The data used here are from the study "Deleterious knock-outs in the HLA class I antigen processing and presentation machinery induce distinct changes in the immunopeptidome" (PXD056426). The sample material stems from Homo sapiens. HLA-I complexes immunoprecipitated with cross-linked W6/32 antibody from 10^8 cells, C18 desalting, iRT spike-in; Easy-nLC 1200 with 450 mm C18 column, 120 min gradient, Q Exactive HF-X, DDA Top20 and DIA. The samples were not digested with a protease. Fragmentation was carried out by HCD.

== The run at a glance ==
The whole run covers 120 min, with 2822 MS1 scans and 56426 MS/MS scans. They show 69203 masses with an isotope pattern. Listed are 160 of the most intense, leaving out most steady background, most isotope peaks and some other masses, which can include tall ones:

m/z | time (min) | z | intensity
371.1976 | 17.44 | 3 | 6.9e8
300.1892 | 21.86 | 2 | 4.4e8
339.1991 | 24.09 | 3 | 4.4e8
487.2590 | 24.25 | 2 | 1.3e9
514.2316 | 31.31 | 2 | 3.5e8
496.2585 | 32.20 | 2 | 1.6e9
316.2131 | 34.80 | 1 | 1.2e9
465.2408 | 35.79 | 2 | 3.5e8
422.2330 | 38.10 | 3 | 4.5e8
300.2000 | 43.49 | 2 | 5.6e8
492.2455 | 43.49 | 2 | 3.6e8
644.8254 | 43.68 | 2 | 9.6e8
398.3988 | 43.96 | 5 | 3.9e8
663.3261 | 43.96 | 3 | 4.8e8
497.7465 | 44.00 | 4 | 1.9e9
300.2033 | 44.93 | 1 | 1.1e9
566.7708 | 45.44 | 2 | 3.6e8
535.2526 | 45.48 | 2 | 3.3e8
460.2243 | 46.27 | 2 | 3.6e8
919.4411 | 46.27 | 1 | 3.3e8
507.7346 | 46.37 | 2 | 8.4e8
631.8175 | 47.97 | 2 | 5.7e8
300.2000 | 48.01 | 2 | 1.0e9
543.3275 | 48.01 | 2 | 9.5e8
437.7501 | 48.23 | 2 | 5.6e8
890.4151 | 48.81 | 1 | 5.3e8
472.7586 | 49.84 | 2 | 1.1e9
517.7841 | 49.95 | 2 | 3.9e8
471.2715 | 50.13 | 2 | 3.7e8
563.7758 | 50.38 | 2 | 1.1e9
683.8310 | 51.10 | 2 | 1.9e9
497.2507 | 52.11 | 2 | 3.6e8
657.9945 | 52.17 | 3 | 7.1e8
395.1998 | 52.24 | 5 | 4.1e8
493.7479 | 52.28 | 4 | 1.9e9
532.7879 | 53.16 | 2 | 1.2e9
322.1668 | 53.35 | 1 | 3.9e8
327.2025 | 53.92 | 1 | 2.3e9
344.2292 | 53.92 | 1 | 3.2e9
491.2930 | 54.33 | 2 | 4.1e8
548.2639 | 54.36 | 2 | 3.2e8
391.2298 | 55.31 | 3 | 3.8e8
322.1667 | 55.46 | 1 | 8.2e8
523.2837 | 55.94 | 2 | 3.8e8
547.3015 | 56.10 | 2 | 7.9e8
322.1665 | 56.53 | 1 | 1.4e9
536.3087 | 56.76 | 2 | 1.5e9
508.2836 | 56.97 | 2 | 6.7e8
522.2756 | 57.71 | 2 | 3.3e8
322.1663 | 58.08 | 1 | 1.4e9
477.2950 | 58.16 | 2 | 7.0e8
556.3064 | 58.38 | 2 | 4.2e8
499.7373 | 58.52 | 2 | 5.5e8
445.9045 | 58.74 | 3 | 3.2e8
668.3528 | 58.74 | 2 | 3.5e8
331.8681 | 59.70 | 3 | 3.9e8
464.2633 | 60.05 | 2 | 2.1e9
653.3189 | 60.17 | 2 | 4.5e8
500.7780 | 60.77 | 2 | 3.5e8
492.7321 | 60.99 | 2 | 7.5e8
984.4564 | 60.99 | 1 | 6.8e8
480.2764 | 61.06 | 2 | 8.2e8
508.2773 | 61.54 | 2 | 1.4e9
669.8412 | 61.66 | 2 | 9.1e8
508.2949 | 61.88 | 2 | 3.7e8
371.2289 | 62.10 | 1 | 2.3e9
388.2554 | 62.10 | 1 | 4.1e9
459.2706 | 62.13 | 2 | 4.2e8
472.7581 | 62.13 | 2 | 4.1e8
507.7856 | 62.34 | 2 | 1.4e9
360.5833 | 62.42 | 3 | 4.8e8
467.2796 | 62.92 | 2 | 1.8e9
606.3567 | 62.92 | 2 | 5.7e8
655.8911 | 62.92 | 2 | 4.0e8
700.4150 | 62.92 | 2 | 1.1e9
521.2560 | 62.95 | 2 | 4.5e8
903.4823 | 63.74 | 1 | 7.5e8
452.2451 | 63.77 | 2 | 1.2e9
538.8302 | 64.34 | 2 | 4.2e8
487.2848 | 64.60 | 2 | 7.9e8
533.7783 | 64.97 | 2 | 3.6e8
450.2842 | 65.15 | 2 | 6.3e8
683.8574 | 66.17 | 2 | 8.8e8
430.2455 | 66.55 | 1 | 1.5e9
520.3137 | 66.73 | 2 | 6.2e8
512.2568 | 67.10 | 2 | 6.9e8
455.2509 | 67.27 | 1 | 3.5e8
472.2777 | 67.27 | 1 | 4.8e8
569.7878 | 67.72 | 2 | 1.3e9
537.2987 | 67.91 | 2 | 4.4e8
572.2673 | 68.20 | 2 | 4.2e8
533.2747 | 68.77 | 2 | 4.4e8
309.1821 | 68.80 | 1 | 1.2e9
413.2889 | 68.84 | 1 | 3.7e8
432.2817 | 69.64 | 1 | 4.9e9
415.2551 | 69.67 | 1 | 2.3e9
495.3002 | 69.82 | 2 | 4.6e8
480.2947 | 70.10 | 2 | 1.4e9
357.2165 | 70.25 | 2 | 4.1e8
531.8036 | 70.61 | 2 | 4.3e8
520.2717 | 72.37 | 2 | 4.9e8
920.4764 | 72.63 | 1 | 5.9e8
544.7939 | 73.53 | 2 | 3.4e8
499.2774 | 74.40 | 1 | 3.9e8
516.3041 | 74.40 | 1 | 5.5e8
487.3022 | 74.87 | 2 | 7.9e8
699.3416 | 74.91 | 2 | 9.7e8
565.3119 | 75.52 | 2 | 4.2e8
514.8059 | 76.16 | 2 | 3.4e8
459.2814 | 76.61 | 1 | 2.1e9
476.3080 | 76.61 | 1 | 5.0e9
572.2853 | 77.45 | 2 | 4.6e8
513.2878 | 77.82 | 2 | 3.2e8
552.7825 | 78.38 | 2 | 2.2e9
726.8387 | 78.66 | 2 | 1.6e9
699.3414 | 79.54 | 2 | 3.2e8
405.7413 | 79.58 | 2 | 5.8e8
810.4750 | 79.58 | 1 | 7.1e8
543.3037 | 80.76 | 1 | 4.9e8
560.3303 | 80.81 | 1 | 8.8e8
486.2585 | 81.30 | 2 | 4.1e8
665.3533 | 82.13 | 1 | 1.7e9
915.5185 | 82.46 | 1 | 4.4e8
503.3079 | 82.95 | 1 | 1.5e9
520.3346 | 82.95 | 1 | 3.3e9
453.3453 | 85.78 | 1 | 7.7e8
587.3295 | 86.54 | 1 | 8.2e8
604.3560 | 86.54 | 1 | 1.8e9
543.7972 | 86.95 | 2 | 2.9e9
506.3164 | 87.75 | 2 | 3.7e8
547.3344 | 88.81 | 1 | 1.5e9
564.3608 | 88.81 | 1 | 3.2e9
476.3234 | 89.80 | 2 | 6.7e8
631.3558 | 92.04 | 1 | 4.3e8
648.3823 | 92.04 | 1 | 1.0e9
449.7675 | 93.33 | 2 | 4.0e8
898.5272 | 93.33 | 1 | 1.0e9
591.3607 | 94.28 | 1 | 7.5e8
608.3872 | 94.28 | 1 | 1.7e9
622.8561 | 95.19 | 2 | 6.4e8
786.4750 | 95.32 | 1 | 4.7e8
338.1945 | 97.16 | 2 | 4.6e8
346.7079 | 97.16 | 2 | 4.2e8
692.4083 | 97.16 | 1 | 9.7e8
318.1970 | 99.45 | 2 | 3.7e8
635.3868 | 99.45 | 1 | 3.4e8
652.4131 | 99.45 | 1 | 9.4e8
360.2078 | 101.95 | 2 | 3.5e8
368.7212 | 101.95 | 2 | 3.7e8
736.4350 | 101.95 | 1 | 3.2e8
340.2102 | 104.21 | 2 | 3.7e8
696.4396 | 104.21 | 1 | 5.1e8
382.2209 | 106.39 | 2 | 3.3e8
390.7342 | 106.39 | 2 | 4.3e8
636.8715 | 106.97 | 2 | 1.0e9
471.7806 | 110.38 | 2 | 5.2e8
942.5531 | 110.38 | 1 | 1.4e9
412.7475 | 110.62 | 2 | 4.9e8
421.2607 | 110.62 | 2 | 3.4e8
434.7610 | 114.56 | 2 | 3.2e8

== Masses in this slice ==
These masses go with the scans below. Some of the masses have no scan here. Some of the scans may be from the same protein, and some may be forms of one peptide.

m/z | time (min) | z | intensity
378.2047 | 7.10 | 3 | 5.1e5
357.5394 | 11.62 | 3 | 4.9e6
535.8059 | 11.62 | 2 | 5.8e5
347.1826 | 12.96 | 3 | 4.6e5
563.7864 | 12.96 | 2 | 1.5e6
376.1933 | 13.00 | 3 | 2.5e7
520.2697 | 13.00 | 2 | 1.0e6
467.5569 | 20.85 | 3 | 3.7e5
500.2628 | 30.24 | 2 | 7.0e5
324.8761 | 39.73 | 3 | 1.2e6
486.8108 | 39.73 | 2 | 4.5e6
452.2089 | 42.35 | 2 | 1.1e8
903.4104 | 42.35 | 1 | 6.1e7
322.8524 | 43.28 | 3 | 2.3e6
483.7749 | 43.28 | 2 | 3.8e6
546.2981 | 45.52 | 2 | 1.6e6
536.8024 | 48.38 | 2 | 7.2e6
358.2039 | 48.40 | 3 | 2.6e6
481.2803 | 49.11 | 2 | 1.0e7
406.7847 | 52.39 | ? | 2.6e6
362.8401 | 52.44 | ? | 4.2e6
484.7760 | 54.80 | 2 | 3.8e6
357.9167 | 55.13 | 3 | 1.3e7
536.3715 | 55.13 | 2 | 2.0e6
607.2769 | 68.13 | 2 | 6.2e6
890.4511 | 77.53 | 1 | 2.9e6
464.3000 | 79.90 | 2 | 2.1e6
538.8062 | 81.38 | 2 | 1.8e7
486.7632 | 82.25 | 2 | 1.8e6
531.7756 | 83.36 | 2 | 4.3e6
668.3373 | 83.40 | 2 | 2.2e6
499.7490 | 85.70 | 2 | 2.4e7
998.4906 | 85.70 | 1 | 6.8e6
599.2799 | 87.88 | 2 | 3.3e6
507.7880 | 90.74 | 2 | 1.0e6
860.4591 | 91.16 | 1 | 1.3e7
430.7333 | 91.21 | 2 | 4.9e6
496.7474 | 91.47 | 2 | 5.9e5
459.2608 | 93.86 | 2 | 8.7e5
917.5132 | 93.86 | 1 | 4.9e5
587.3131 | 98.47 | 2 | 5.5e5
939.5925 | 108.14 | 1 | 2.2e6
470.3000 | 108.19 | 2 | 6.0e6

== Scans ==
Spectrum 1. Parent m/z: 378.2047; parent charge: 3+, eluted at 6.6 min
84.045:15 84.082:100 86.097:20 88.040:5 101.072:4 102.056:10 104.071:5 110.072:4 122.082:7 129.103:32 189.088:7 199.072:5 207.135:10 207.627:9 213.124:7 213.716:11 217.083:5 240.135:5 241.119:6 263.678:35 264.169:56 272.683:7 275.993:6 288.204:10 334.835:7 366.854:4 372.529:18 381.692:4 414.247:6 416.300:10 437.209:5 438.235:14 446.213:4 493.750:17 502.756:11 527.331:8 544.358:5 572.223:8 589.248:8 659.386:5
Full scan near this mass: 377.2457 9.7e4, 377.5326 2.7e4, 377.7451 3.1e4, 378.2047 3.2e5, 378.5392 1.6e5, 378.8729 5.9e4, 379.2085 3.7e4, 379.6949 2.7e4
Proposed peptide: KESEDQKRL, 99%
Ions assigned: 288.204 y2, 416.300 y3, 544.358 y4, 272.683 y4++, 659.386 y5, 438.235 y7++, 502.756 y8++, 589.248 b5, 527.331 y4-NH3, 264.169 y4-NH3++, 493.750 y8-H2O++, 240.135 b2-H2O, 241.119 b2-NH3, 572.223 b5-NH3, 372.529 parent-NH3+++, 189.088 int ES-CO, 199.072 int ES-H2O, 217.083 int ES, 84.045 immonium E-H2O, 84.082 immonium K-NH3, 86.097 immonium L/I, 88.040 immonium D, 101.072 immonium Q, 102.056 immonium E

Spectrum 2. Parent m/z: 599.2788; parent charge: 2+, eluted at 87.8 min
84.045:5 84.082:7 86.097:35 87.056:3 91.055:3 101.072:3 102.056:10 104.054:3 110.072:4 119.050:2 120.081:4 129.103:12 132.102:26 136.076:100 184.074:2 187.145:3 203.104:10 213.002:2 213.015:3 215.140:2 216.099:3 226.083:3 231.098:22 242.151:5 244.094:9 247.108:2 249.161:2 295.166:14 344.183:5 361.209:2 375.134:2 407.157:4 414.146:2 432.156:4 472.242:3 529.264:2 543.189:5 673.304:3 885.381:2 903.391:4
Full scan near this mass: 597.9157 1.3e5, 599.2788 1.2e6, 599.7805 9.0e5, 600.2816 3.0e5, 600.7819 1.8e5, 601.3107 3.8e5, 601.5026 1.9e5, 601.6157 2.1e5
Proposed peptide: TELQGMNEYL, 99%
Ions assigned: 132.102 y1, 295.166 y2, 231.098 b2, 344.183 b3, 472.242 b4, 529.264 b5, 903.391 b8, 885.381 b8-H2O, 203.104 a2, 216.099 int NE-CO, 226.083 int NE-H2O, 242.151 int LQ, 244.094 int NE, 375.134 int MNE, 407.157 int NEY, 432.156 int GMNE, 84.045 immonium E-H2O, 86.097 immonium L/I, 87.056 immonium N, 101.072 immonium Q, 102.056 immonium E, 104.054 immonium M, 136.076 immonium Y

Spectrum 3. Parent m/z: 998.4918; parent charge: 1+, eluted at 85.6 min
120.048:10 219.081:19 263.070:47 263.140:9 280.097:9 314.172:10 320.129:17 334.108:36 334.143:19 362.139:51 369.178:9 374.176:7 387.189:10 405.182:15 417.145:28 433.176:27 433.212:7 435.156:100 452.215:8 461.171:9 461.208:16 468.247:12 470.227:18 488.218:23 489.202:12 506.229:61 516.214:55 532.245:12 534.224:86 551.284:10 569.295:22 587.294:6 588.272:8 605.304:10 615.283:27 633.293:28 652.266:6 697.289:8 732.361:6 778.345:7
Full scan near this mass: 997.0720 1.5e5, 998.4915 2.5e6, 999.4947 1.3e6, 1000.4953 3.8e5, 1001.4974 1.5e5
Proposed peptide: TAM[Oxidation]DVVYAL, 99%
Ions assigned: 320.129 b3, 435.156 b4, 534.224 b5, 633.293 b6, 417.145 b4-H2O, 470.227 b5-CH4SO, 516.214 b5-H2O, 569.295 b6-CH4SO, 615.283 b6-H2O, 732.361 b7-CH4SO, 778.345 b7-H2O, 506.229 a5, 314.172 int DVV, 334.108 int AM[Oxidation]D, 362.139 int M[Oxidation]DV, 433.176 int AM[Oxidation]DV, 461.208 int M[Oxidation]DVV

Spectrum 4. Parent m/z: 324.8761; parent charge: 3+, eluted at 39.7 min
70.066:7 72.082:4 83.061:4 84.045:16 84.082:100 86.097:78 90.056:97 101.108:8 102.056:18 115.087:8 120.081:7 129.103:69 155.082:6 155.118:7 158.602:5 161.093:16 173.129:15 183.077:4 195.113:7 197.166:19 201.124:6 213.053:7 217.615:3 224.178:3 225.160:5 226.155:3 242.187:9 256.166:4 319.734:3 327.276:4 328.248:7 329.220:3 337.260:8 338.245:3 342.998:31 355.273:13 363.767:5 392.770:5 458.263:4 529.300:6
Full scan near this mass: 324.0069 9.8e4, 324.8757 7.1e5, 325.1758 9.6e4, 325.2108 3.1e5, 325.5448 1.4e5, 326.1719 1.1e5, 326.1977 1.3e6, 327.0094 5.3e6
Proposed peptide: KLIKSLEAA, 98%
Ions assigned: 90.056 y1, 161.093 y2, 242.187 b2, 355.273 b3, 224.178 b2-H2O, 225.160 b2-NH3, 337.260 b3-H2O, 338.245 b3-NH3, 101.108 a1, 327.276 a3, 329.220 int IKS, 458.263 int KSLE, 84.045 immonium E-H2O, 84.082 immonium K-NH3, 86.097 immonium L/I, 102.056 immonium E

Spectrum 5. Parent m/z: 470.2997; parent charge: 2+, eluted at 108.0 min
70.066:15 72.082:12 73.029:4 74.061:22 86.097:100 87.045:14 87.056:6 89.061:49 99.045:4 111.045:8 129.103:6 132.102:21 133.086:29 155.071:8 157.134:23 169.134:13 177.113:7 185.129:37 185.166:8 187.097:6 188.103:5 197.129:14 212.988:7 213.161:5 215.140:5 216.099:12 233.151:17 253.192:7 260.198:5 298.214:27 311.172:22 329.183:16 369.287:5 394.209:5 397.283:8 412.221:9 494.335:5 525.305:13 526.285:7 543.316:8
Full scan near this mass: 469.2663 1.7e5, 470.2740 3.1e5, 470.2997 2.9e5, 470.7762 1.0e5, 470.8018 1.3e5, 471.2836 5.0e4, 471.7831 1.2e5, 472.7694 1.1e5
Proposed peptide: LAIVPVNTL, 99%
Ions assigned: 132.102 y1, 233.151 y2, 543.316 y5, 185.129 b2, 298.214 b3, 397.283 b4, 494.335 b5, 215.140 y2-H2O, 329.183 y3-H2O, 525.305 y5-H2O, 526.285 y5-NH3, 157.134 a2, 369.287 a4, 169.134 int VP-CO, 185.166 int IV-CO, 188.103 int NT-CO, 197.129 int VP, 213.161 int IV, 216.099 int NT, 311.172 int PVN, 412.221 int PVNT, 70.066 immonium P, 72.082 immonium V, 74.061 immonium T, 86.097 immonium L/I, 87.056 immonium N

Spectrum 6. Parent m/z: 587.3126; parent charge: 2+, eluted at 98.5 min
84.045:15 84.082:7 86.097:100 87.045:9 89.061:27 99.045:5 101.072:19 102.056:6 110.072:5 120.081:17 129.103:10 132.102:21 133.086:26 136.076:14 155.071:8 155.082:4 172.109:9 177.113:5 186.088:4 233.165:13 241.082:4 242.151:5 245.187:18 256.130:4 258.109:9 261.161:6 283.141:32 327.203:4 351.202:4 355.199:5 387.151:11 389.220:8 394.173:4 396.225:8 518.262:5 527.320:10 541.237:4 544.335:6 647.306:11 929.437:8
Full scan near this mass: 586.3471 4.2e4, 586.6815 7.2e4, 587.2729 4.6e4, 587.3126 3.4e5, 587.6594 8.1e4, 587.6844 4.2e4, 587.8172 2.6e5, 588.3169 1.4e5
Proposed peptide: FLQEEPGQLL, 95%
Ions assigned: 132.102 y1, 245.187 y2, 527.320 y5, 261.161 b2, 389.220 b3, 518.262 b4, 647.306 b5, 929.437 b8, 233.165 a2, 155.082 int PG, 186.088 int GQ, 242.151 int LQ, 258.109 int QE, 283.141 int PGQ, 387.151 int QEE, 396.225 int PGQL, 84.045 immonium E-H2O, 86.097 immonium L/I, 101.072 immonium Q, 102.056 immonium E, 120.081 immonium F

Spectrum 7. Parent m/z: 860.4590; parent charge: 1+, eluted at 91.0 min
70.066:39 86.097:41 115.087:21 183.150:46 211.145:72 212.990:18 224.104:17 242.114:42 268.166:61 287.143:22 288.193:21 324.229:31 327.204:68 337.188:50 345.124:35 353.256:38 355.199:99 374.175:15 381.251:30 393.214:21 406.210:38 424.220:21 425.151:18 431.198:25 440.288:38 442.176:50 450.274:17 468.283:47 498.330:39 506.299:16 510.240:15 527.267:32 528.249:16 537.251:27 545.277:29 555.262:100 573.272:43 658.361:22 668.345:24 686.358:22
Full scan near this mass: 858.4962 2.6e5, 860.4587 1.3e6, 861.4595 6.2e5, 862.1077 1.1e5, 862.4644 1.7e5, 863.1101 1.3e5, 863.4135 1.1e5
Proposed peptide: SMSGPLIGV, 90%
Ions assigned: 288.193 y3, 498.330 y5, 573.272 b6, 686.358 b7, 345.124 b4-H2O, 442.176 b5-H2O, 555.262 b6-H2O, 668.345 b7-H2O, 545.277 a6, 658.361 a7, 224.104 int SGP-H2O, 242.114 int SGP, 268.166 int GPL, 324.229 int PLI, 355.199 int SGPL, 381.251 int GPLI, 70.066 immonium P, 86.097 immonium L/I

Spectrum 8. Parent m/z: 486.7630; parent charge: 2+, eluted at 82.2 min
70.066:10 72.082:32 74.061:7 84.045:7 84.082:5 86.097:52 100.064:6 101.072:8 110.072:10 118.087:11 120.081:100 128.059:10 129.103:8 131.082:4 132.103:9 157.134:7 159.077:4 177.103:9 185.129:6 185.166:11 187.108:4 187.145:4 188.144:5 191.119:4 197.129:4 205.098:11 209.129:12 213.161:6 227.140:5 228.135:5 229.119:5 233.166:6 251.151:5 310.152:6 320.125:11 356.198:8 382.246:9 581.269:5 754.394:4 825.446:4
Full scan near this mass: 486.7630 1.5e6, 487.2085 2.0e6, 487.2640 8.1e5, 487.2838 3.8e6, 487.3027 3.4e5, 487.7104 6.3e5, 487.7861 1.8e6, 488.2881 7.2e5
Proposed peptide: FGDVTAHLL, 65%; else anything else, 35%
Ions assigned: 132.103 y1, 382.246 y3, 825.446 y8, 205.098 b2, 320.125 b3, 177.103 a2, 251.151 int HL, 310.152 int TAH, 72.082 immonium V, 74.061 immonium T, 86.097 immonium L/I, 110.072 immonium H, 120.081 immonium F

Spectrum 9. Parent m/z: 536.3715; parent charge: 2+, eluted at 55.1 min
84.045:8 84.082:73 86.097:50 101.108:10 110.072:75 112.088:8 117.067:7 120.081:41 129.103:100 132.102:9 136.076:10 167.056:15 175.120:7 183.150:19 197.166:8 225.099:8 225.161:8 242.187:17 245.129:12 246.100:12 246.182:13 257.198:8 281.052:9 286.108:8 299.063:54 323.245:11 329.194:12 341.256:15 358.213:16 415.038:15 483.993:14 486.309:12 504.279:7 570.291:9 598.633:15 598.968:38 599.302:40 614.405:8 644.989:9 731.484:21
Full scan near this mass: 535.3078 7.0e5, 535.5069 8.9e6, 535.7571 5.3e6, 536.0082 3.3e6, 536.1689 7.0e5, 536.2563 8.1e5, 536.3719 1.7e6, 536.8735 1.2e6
Proposed peptide: KLVPFLKKV, 90%
Ions assigned: 246.182 y2, 731.484 y6, 242.187 b2, 341.256 b3, 225.161 b2-NH3, 323.245 b3-H2O, 101.108 a1, 358.213 int PFL, 486.309 int PFLK, 614.405 int PFLKK, 84.082 immonium K-NH3, 86.097 immonium L/I, 120.081 immonium F

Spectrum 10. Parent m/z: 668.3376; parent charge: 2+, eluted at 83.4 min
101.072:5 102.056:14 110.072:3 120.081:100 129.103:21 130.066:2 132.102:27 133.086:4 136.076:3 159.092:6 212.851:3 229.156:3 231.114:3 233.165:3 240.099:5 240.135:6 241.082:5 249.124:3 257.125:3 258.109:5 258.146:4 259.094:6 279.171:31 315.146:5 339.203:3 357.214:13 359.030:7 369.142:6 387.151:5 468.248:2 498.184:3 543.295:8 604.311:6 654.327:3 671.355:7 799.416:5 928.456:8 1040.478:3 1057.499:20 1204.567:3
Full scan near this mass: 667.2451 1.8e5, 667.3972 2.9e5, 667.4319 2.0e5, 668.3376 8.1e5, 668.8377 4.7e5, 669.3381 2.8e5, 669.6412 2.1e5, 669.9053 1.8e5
Proposed peptide: KEVWQQEEFL, 99%
Ions assigned: 132.102 y1, 279.171 y2, 258.146 b2, 357.214 b3, 543.295 b4, 671.355 b5, 799.416 b6, 928.456 b7, 1057.499 b8, 1204.567 b9, 240.135 b2-H2O, 339.203 b3-H2O, 654.327 b5-NH3, 1040.478 b8-NH3, 240.099 int QE-H2O, 241.082 int EE-H2O, 257.125 int QQ, 258.109 int QE, 259.094 int EE, 315.146 int WQ, 369.142 int QEE-H2O, 387.151 int QEE, 101.072 immonium Q, 102.056 immonium E, 120.081 immonium F, 159.092 immonium W

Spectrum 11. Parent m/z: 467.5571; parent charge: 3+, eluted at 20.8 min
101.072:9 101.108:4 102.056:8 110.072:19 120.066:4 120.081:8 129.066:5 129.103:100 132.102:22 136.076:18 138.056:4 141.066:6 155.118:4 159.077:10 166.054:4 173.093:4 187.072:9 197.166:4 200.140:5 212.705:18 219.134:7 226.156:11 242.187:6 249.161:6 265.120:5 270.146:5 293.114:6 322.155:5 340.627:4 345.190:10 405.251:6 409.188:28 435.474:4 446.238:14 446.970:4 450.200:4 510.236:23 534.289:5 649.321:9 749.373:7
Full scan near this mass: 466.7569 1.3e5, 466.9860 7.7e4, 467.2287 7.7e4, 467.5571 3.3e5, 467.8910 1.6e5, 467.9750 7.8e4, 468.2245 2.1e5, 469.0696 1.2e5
Proposed peptide: KLYEDNQTSRM[Oxidation], 99%
Ions assigned: 166.054 y1, 322.155 y2, 409.188 y3, 510.236 y4, 242.187 b2, 405.251 b3, 534.289 b4, 649.321 b5, 345.190 y3-CH4SO, 446.238 y4-CH4SO, 101.108 a1, 101.072 immonium Q, 102.056 immonium E, 136.076 immonium Y

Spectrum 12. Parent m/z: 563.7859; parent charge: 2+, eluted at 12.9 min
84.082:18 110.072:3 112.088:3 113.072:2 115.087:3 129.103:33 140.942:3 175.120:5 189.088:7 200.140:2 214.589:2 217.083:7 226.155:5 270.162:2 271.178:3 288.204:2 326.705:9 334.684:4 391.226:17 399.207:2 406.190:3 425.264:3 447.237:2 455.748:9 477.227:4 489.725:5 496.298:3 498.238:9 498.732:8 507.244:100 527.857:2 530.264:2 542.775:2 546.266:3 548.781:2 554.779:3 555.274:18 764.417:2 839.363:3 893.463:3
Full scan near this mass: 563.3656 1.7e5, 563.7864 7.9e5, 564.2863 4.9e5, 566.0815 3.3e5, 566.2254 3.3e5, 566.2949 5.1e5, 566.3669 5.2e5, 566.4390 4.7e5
Proposed peptide: SEEERAHRL, 99%
Ions assigned: 288.204 y2, 425.264 y3, 496.298 y4, 326.705 y5++, 391.226 y6++, 455.748 y7++, 217.083 b2, 839.363 b7, 498.238 b8++, 271.178 y2-NH3, 764.417 y6-NH3, 893.463 y7-NH3, 447.237 y7-NH3++, 489.725 b8-NH3++, 189.088 a2, 554.779 parent-H2O++, 555.274 parent-NH3++, 110.072 immonium H, 112.088 immonium R-NH3

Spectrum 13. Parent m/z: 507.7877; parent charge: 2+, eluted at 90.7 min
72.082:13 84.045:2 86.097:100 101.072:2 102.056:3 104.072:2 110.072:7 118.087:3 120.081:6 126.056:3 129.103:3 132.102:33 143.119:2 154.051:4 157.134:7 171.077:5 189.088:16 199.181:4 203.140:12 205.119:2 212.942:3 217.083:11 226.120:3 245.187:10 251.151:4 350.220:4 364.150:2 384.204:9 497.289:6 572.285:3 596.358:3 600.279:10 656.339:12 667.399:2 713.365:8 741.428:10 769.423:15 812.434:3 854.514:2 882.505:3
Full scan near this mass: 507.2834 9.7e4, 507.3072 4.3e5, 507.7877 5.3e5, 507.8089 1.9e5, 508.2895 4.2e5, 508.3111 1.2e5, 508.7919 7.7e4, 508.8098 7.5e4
Proposed peptide: SEFVHIVAI, 98%
Ions assigned: 132.102 y1, 203.140 y2, 217.083 b2, 364.150 b3, 600.279 b5, 713.365 b6, 812.434 b7, 189.088 a2, 572.285 a5, 251.151 int HI, 350.220 int VHI, 384.204 int FVH, 497.289 int FVHI, 72.082 immonium V, 84.045 immonium E-H2O, 86.097 immonium L/I, 102.056 immonium E, 110.072 immonium H, 120.081 immonium F

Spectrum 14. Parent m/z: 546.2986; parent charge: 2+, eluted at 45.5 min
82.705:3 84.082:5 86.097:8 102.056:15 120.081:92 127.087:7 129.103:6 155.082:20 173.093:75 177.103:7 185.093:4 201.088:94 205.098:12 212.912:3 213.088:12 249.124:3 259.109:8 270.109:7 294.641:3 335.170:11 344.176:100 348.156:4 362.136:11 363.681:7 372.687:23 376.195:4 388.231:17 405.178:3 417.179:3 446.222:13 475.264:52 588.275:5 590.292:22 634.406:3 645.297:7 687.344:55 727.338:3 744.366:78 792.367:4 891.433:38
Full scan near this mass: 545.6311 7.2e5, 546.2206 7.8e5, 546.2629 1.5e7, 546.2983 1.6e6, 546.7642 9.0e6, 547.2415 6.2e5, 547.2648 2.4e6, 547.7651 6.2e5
Proposed peptide: AEEQAKFRL, 40%; else anything else, 60%
Ions assigned: 634.406 y5, 201.088 b2, 173.093 a2, 475.264 int QAKF, 84.082 immonium K-NH3, 86.097 immonium L/I, 102.056 immonium E, 120.081 immonium F

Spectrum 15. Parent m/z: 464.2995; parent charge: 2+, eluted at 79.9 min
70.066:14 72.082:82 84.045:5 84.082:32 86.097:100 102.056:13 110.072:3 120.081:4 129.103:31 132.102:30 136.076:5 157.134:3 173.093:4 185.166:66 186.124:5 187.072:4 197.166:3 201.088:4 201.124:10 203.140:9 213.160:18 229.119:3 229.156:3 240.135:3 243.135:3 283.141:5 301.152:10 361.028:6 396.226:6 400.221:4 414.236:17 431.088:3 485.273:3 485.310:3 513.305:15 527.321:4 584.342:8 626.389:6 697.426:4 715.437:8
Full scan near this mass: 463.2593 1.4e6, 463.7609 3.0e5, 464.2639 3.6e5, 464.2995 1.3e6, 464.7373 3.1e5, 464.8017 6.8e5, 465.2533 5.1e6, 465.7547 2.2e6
Proposed peptide: VLDGKIVAL, 85%; else VLDLKINL, 10%
The fragments do not clearly separate these candidates.
Ions assigned, assuming the first: 132.102 y1, 203.140 y2, 715.437 y7, 213.160 b2, 513.305 b5, 626.389 b6, 697.426 y7-H2O, 185.166 a2, 485.310 a5, 186.124 int GK, 201.124 int LD-CO, 229.119 int LD, 301.152 int DGK, 414.236 int LDGK, 72.082 immonium V, 84.082 immonium K-NH3, 86.097 immonium L/I

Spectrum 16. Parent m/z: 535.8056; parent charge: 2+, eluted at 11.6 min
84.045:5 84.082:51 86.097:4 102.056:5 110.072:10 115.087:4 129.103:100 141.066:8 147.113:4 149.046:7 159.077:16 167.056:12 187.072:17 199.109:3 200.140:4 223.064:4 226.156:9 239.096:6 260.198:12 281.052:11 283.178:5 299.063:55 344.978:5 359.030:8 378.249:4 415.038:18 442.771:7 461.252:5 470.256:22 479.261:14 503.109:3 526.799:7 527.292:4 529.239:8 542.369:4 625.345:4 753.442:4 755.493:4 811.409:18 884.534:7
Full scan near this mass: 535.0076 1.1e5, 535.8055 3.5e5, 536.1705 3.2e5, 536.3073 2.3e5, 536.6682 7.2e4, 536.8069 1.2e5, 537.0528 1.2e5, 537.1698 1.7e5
Proposed peptide: GEEGRPGKKL, 99%
Ions assigned: 260.198 y2, 542.369 y5, 755.493 y7, 378.249 y7++, 884.534 y8, 442.771 y8++, 187.072 b2, 529.239 b5, 811.409 b8, 470.256 b9++, 461.252 b9-H2O++, 159.077 a2, 526.799 parent-H2O++, 527.292 parent-NH3++, 283.178 int PGK, 84.045 immonium E-H2O, 84.082 immonium K-NH3, 86.097 immonium L/I, 102.056 immonium E

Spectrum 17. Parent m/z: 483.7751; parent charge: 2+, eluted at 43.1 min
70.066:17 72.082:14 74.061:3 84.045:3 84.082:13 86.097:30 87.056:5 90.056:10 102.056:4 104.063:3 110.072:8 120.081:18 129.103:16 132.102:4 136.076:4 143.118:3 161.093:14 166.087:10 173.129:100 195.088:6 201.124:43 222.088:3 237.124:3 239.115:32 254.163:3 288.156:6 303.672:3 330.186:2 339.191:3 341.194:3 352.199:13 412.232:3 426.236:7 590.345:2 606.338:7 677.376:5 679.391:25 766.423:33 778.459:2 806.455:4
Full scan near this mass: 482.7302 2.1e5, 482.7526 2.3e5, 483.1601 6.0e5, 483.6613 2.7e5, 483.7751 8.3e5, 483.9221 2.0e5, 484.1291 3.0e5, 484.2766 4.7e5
Proposed peptide: SLSPRPPAAA, 99%
Ions assigned: 90.056 y1, 161.093 y2, 426.236 y5, 679.391 y7, 766.423 y8, 201.124 b2, 288.156 b3, 806.455 b8, 173.129 a2, 778.459 a8, 254.163 int PR, 341.194 int SPR, 590.345 int PRPPAA, 70.066 immonium P, 86.097 immonium L/I

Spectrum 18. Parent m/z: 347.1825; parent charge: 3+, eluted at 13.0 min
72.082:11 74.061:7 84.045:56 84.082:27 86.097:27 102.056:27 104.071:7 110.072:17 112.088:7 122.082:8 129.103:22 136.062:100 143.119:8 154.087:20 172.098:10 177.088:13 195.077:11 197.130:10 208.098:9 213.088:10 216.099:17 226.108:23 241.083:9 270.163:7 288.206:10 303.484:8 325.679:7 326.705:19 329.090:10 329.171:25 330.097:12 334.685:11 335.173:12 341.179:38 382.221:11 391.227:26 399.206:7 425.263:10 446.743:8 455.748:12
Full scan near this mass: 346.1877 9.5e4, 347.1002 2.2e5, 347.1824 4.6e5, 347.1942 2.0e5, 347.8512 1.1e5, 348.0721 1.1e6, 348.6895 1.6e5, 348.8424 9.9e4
Relative to scan 12, the neutral mass is about 87.03 Da lighter. Shared peaks include scan 12's y2, y3, y5++, y6++ and y7++.
Proposed peptide: EEERAHRL, 99%
Ions assigned: 288.206 y2, 425.263 y3, 326.705 y5++, 391.227 y6++, 455.748 y7++, 382.221 y6-H2O++, 446.743 y7-H2O++, 241.083 b2-H2O, 102.056 a1, 341.179 parent-H2O+++, 84.045 immonium E-H2O, 86.097 immonium L/I, 110.072 immonium H, 112.088 immonium R-NH3

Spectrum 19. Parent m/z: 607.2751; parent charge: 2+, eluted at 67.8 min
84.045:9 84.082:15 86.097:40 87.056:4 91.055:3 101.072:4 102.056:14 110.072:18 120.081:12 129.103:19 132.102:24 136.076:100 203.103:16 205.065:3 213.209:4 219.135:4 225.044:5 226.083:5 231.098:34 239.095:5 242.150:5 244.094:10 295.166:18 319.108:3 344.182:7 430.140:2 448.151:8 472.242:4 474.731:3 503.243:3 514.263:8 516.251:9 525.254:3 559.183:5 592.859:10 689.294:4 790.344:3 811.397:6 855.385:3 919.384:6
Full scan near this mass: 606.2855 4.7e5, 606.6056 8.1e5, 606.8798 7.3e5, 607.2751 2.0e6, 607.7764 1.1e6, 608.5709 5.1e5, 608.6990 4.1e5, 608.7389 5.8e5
Against scan 2, the neutral mass is about 15.99 Da heavier. The peaks in common include that scan's b2, b3, b4, y1 and y2. Shifted by that mass: that scan's b8 to 919.384.
Proposed peptide: TELQGM[Oxidation]NEYL, 99%
Ions assigned: 132.102 y1, 295.166 y2, 231.098 b2, 344.182 b3, 472.242 b4, 790.344 b7, 919.384 b8, 855.385 b8-CH4SO, 203.103 a2, 205.065 int GM[Oxidation], 226.083 int NE-H2O, 242.150 int LQ, 244.094 int NE, 319.108 int GM[Oxidation]N, 448.151 int GM[Oxidation]NE, 84.045 immonium E-H2O, 86.097 immonium L/I, 87.056 immonium N, 101.072 immonium Q, 102.056 immonium E, 136.076 immonium Y

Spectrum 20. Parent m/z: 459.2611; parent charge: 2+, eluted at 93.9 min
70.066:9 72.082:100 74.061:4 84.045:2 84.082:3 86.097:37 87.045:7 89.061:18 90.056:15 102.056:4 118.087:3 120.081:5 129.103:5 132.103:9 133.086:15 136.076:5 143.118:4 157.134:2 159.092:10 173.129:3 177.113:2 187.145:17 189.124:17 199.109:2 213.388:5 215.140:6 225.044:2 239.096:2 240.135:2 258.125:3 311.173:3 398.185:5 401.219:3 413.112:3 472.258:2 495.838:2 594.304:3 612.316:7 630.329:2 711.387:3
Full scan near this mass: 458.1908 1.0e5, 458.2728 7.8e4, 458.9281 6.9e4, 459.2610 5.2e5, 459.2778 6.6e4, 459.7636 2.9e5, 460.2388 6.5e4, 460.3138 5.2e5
Proposed peptide: TLWAGTVVA, 99%
Ions assigned: 90.056 y1, 189.124 y2, 215.140 b2, 401.219 b3, 472.258 b4, 630.329 b6, 612.316 b6-H2O, 711.387 b7-H2O, 74.061 a1, 187.145 a2, 258.125 int WA, 72.082 immonium V, 86.097 immonium L/I, 159.092 immonium W

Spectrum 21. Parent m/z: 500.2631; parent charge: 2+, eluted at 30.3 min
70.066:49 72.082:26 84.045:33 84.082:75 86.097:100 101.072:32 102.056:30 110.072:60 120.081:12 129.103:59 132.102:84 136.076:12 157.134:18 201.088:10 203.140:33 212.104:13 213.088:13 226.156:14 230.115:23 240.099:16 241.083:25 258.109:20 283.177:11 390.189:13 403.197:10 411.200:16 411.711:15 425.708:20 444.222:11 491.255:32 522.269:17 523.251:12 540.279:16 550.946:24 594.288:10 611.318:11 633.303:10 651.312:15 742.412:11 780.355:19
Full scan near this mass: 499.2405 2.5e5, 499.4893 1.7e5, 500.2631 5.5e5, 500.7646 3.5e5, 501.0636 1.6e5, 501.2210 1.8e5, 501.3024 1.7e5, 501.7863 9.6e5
Proposed peptide: QEGPKQEAL, 99%
Ions assigned: 132.102 y1, 203.140 y2, 742.412 y7, 258.109 b2, 540.279 b5, 240.099 b2-H2O, 241.083 b2-NH3, 522.269 b5-H2O, 523.251 b5-NH3, 651.312 b6-NH3, 780.355 b7-NH3, 390.189 b7-H2O++, 425.708 b8-H2O++, 101.072 a1, 230.115 a2, 491.255 parent-H2O++, 201.088 int EA, 226.156 int PK, 283.177 int GPK, 70.066 immonium P, 84.045 immonium E-H2O, 84.082 immonium K-NH3, 86.097 immonium L/I, 102.056 immonium E

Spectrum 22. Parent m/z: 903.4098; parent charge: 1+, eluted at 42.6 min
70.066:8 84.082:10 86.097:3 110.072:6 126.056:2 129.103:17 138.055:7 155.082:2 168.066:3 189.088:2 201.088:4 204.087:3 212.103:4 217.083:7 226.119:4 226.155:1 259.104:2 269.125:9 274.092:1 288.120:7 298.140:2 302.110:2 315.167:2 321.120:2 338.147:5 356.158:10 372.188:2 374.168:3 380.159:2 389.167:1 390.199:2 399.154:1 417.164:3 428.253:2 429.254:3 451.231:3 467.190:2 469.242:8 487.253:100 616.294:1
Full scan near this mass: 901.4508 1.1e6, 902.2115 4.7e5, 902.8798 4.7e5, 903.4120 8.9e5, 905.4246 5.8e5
Proposed peptide: SEAEPGGGSL, 90%
Ions assigned: 390.199 y5, 487.253 y6, 616.294 y7, 217.083 b2, 288.120 b3, 417.164 b4, 315.167 y4-H2O, 372.188 y5-H2O, 469.242 y6-H2O, 189.088 a2, 389.167 a4, 155.082 int PG, 201.088 int EA, 212.103 int PGG, 259.104 int GGGS, 269.125 int PGGG, 298.140 int AEP, 356.158 int PGGGS, 70.066 immonium P, 86.097 immonium L/I

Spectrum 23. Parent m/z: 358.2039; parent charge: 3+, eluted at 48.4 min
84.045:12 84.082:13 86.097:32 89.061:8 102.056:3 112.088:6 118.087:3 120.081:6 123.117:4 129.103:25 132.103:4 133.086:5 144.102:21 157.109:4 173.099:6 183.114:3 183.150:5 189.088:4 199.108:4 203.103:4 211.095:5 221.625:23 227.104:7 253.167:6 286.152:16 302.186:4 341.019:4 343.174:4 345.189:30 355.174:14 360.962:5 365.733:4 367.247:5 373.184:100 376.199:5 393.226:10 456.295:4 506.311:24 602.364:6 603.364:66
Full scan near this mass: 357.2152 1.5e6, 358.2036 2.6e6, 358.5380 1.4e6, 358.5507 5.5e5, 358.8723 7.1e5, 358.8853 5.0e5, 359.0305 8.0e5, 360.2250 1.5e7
Proposed peptide: RESPPIRAF, 99%
Ions assigned: 393.226 y3, 506.311 y4, 603.364 y5, 302.186 y5++, 286.152 b2, 373.184 b3, 376.199 y3-NH3, 355.174 b3-H2O, 345.189 a3, 367.247 int PIR, 84.045 immonium E-H2O, 86.097 immonium L/I, 102.056 immonium E, 112.088 immonium R-NH3, 120.081 immonium F

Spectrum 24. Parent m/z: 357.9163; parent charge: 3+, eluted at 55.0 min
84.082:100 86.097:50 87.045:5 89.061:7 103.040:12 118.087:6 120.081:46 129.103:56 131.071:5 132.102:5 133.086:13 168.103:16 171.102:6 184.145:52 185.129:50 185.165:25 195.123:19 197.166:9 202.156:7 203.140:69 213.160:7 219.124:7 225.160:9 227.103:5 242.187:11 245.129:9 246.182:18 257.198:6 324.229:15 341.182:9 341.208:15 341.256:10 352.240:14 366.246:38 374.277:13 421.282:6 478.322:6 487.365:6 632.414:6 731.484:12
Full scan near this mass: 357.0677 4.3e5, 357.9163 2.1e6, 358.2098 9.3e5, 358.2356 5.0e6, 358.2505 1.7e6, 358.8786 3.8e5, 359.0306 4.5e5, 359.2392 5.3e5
Same neutral mass as scan 9, at another charge and at about the same time. Shared peaks include scan 9's b2, b3, y2 and y6.
Proposed peptide: KLVPFLKKV, 99%
Ions assigned: 118.087 y1, 246.182 y2, 374.277 y3, 487.365 y4, 731.484 y6, 366.246 y6++, 242.187 b2, 341.256 b3, 225.160 b2-NH3, 324.229 b3-NH3, 421.282 b4-NH3, 352.240 parent-NH3+++, 84.082 immonium K-NH3, 86.097 immonium L/I, 120.081 immonium F

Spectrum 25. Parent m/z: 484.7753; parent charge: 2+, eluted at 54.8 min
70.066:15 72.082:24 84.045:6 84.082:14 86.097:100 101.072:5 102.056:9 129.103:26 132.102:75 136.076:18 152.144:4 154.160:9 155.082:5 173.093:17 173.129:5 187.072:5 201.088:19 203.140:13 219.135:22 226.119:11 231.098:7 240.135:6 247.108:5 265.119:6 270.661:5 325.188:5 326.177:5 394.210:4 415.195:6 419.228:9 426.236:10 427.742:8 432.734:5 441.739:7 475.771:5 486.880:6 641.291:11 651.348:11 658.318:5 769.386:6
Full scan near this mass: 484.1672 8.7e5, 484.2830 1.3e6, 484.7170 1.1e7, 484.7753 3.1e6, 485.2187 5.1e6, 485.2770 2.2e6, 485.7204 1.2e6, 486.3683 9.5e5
Proposed peptide: KEPAPQVSL, 99%
Ions assigned: 132.102 y1, 219.135 y2, 426.236 b4, 651.348 b6, 326.177 b6++, 419.228 b8++, 240.135 b2-H2O, 475.771 parent-H2O++, 226.119 int PQ, 325.188 int PQV, 394.210 int PAPQ, 70.066 immonium P, 72.082 immonium V, 84.045 immonium E-H2O, 84.082 immonium K-NH3, 86.097 immonium L/I, 101.072 immonium Q, 102.056 immonium E

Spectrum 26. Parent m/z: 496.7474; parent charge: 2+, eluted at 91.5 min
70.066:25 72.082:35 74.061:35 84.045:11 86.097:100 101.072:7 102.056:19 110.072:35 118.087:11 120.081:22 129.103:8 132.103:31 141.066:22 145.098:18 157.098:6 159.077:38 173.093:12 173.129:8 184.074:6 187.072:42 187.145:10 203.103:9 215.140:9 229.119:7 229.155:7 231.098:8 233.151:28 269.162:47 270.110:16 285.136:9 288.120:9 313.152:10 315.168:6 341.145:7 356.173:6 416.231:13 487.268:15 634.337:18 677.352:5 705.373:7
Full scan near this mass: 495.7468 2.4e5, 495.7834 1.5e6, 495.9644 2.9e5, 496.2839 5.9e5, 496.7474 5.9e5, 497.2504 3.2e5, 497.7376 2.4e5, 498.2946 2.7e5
Proposed peptide: GETAFAFHL, 99%
Ions assigned: 132.103 y1, 269.162 y2, 416.231 y3, 487.268 y4, 634.337 y5, 705.373 y6, 187.072 b2, 288.120 b3, 270.110 b3-H2O, 341.145 b4-H2O, 159.077 a2, 145.098 int TA-CO, 173.093 int TA, 203.103 int ET-CO, 231.098 int ET, 285.136 int FH, 356.173 int AFH, 74.061 immonium T, 84.045 immonium E-H2O, 86.097 immonium L/I, 102.056 immonium E, 110.072 immonium H, 120.081 immonium F

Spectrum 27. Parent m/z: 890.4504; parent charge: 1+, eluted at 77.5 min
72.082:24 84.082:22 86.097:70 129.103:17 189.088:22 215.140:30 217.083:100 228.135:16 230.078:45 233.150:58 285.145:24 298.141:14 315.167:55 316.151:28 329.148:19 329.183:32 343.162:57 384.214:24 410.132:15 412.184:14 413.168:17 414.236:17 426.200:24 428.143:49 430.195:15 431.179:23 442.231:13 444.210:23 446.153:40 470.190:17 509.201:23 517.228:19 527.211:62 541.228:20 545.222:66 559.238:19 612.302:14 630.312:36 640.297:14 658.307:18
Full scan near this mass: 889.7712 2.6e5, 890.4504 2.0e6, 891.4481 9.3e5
Proposed peptide: ESVNDLTL, 80%; else SEVDGGITL, 5%
The fragments do not clearly separate these candidates.
Ions assigned, assuming the first: 233.150 y2, 217.083 b2, 316.151 b3, 430.195 b4, 545.222 b5, 658.307 b6, 215.140 y2-H2O, 412.184 b4-H2O, 413.168 b4-NH3, 527.211 b5-H2O, 640.297 b6-H2O, 189.088 a2, 517.228 a5, 630.312 a6, 230.078 int ND, 329.148 int VND, 343.162 int NDL, 442.231 int VNDL, 444.210 int NDLT, 72.082 immonium V, 86.097 immonium L/I

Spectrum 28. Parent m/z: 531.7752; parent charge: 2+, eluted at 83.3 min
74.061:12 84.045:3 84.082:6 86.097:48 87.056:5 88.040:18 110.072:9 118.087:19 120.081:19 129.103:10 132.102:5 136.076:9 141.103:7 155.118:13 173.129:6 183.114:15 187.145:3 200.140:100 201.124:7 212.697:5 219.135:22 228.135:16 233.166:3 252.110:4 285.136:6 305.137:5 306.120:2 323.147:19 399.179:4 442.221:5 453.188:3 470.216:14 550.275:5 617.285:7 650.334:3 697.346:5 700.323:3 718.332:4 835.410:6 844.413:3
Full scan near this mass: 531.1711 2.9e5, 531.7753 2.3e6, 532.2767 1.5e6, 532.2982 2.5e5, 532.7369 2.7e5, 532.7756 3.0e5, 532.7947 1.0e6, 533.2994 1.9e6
Proposed peptide: NIANHFFTV, 99%
Ions assigned: 118.087 y1, 219.135 y2, 650.334 y5, 835.410 y7, 228.135 b2, 550.275 b5, 697.346 b6, 844.413 b7, 201.124 y2-H2O, 87.056 a1, 200.140 a2, 252.110 int NH, 285.136 int HF, 323.147 int ANH, 399.179 int NHF, 470.216 int ANHF, 74.061 immonium T, 86.097 immonium L/I, 110.072 immonium H, 120.081 immonium F

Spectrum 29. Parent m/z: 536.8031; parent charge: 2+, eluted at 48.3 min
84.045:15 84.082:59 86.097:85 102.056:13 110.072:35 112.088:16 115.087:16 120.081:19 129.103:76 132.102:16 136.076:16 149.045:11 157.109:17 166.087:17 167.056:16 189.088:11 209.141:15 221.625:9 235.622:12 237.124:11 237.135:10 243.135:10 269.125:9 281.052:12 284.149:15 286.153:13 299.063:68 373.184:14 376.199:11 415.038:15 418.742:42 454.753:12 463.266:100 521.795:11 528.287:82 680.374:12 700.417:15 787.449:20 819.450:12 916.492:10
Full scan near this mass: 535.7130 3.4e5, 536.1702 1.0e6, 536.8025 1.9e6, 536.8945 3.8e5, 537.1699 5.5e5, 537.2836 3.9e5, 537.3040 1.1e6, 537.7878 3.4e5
Proposed peptide: RESPPIRAF, 99%
Ions assigned: 166.087 y1, 237.124 y2, 700.417 y6, 787.449 y7, 916.492 y8, 286.153 b2, 373.184 b3, 235.622 b4++, 284.149 b5++, 680.374 b6, 418.742 b7++, 376.199 y3-NH3, 269.125 b2-NH3, 819.450 b7-NH3, 528.287 parent-NH3++, 84.045 immonium E-H2O, 86.097 immonium L/I, 102.056 immonium E, 112.088 immonium R-NH3, 120.081 immonium F

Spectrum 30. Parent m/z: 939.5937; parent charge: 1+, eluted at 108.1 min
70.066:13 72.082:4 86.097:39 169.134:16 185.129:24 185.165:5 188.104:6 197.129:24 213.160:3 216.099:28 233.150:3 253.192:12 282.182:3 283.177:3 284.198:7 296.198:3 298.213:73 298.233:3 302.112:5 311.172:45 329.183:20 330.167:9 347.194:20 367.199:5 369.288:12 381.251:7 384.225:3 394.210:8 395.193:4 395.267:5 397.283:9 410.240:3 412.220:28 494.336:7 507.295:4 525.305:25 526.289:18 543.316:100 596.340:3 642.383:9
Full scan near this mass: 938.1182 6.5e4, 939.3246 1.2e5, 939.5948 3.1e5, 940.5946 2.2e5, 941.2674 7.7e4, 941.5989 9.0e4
Same neutral mass as scan 5, in a different charge state and at about the same time. Shared peaks include scan 5's b2, b3, b4, b5, y2 and y5.
Proposed peptide: LAIVPVNTL, 99%
Ions assigned: 233.150 y2, 347.194 y3, 543.316 y5, 642.383 y6, 185.129 b2, 298.213 b3, 397.283 b4, 494.336 b5, 329.183 y3-H2O, 525.305 y5-H2O, 526.289 y5-NH3, 369.288 a4, 169.134 int VP-CO, 185.165 int IV-CO, 188.104 int NT-CO, 197.129 int VP, 213.160 int IV, 216.099 int NT, 284.198 int AIV, 296.198 int VPV, 311.172 int PVN, 381.251 int AIVP, 410.240 int VPVN, 412.220 int PVNT, 70.066 immonium P, 72.082 immonium V, 86.097 immonium L/I

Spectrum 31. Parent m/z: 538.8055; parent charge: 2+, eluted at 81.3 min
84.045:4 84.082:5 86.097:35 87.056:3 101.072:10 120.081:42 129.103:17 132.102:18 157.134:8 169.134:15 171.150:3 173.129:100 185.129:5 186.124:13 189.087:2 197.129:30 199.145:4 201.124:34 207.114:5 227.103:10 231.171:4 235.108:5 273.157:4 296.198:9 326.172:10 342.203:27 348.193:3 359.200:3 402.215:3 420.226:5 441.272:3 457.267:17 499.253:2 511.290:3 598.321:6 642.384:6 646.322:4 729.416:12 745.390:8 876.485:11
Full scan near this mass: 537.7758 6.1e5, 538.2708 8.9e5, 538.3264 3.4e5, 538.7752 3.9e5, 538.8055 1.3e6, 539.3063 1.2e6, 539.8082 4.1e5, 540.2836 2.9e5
Proposed peptide: SLFSGKPEVL, 99%
Ions assigned: 132.102 y1, 231.171 y2, 457.267 y4, 642.384 y6, 729.416 y7, 876.485 y8, 201.124 b2, 348.193 b3, 359.200 b7++, 342.203 y3-H2O, 173.129 a2, 186.124 int GK, 207.114 int FS-CO, 227.103 int PE, 235.108 int FS, 273.157 int SGK, 326.172 int PEV, 420.226 int FSGK, 84.045 immonium E-H2O, 84.082 immonium K-NH3, 86.097 immonium L/I, 120.081 immonium F

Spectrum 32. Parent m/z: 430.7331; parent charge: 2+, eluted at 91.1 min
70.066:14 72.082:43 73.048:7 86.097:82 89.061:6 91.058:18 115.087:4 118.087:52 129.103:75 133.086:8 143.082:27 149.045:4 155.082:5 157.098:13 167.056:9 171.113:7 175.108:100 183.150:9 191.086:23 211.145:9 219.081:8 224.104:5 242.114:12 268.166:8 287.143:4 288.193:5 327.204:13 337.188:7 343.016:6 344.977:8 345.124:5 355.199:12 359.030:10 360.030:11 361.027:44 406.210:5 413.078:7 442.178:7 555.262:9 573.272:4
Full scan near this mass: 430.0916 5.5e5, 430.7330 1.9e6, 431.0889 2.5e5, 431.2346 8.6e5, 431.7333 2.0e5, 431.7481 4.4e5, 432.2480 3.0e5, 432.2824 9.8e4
Proposed peptide: SMSGPLIGV, 99%
Ions assigned: 118.087 y1, 175.108 y2, 288.193 y3, 219.081 b2, 573.272 b6, 157.098 y2-H2O, 345.124 b4-H2O, 442.178 b5-H2O, 555.262 b6-H2O, 191.086 a2, 155.082 int GP, 171.113 int IG, 183.150 int PL-CO, 211.145 int PL, 224.104 int SGP-H2O, 242.114 int SGP, 268.166 int GPL, 355.199 int SGPL, 70.066 immonium P, 72.082 immonium V, 86.097 immonium L/I

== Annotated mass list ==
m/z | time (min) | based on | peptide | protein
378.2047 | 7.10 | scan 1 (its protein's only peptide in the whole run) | KESEDQKRL | CHCHD3 (rests on one peptide)
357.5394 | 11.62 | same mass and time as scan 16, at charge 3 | GEEGRPGKKL | CHD4
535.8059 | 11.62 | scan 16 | GEEGRPGKKL | CHD4
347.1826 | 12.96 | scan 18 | EEERAHRL | BRD2
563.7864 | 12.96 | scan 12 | SEEERAHRL | BRD2
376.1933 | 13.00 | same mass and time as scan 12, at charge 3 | SEEERAHRL | BRD2
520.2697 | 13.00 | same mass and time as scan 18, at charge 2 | EEERAHRL | BRD2
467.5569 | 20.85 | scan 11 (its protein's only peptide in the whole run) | KLYEDNQTSRM[Oxidation] | GNAZ (rests on one peptide)
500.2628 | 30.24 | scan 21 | QEGPKQEAL | ERCC6L
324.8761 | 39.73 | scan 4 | KLIKSLEAA | ETF1
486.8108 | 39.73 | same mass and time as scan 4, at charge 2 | KLIKSLEAA | ETF1
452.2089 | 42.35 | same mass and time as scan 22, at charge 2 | SEAEPGGGSL | GSPT1
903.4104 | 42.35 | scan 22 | SEAEPGGGSL | GSPT1
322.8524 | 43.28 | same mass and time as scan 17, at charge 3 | SLSPRPPAAA | CNNM1
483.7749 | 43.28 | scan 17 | SLSPRPPAAA | CNNM1
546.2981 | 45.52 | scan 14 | AEEQAKFRL (only a guess) | SIN3A, if the peptide is right
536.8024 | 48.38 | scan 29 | RESPPIRAF | NCOR1
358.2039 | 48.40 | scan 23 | RESPPIRAF | NCOR1
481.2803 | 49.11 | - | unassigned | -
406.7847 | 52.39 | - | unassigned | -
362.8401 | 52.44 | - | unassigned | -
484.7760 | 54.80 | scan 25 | KEPAPQVSL | RAD54L2
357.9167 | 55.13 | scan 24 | KLVPFLKKV | GSPT1 (or a close relative)
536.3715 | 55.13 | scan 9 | KLVPFLKKV | GSPT1 (or a close relative)
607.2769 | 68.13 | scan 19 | TELQGM[Oxidation]NEYL | CHD4
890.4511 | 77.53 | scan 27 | ESVNDLTL (uncertain) | -
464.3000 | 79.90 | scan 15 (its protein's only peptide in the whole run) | VLDGKIVAL | PSMC3IP (rests on one peptide)
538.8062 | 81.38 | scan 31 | SLFSGKPEVL | ZMYM3
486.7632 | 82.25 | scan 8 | FGDVTAHLL (uncertain) | URB2, if the peptide is right
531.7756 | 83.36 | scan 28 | NIANHFFTV | UAP1
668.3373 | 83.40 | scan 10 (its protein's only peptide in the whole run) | KEVWQQEEFL | KLHL23 (rests on one peptide)
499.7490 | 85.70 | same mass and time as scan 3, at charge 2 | TAM[Oxidation]DVVYAL | H4C1
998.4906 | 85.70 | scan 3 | TAM[Oxidation]DVVYAL | H4C1
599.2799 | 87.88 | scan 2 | TELQGMNEYL | CHD4
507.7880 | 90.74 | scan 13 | SEFVHIVAI | ATP9A
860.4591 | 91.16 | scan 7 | SMSGPLIGV | URB2
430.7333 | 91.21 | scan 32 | SMSGPLIGV | URB2
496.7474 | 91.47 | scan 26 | GETAFAFHL | SLX1A
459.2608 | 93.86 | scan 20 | TLWAGTVVA | ATP9A
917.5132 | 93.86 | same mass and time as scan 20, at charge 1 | TLWAGTVVA | ATP9A
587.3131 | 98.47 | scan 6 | FLQEEPGQLL | SLX1A
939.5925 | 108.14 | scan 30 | LAIVPVNTL | RAD54L2
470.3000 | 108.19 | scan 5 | LAIVPVNTL | RAD54L2

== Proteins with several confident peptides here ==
- Scans 2, 16 and 19: 2 peptides of Chromodomain-helicase-DNA-binding protein 4 (CHD4, Q14839). These scans cover residues 680-689 and 1268-1277 of its 1912 residues.
- Scans 5, 25 and 30: 2 peptides of Helicase ARIP4 (RAD54L2, Q9Y4B4). These scans cover residues 332-340 and 912-920 of its 1467 residues.
- Scans 6 and 26: 2 peptides of Structure-specific endonuclease subunit SLX1 (SLX1A, Q9BQ83). These scans cover residues 103-111 and 220-229 of its 275 residues.
- Scans 9, 22 and 24: 2 peptides of Eukaryotic peptide chain release factor GTP-binding subunit ERF3A (GSPT1, P15170). These scans cover residues 28-37 and 240-248 of its 499 residues. 1 of the peptides could also come from a close relative.
- Scans 12 and 18: 2 peptides of Bromodomain-containing protein 2 (BRD2, P25440). These scans cover residues 512-520 of its 801 residues.
- Scans 13 and 20: 2 peptides of Probable phospholipid-transporting ATPase IIA (ATP9A, O75110). These scans cover residues 257-265 and 948-956 of its 1047 residues.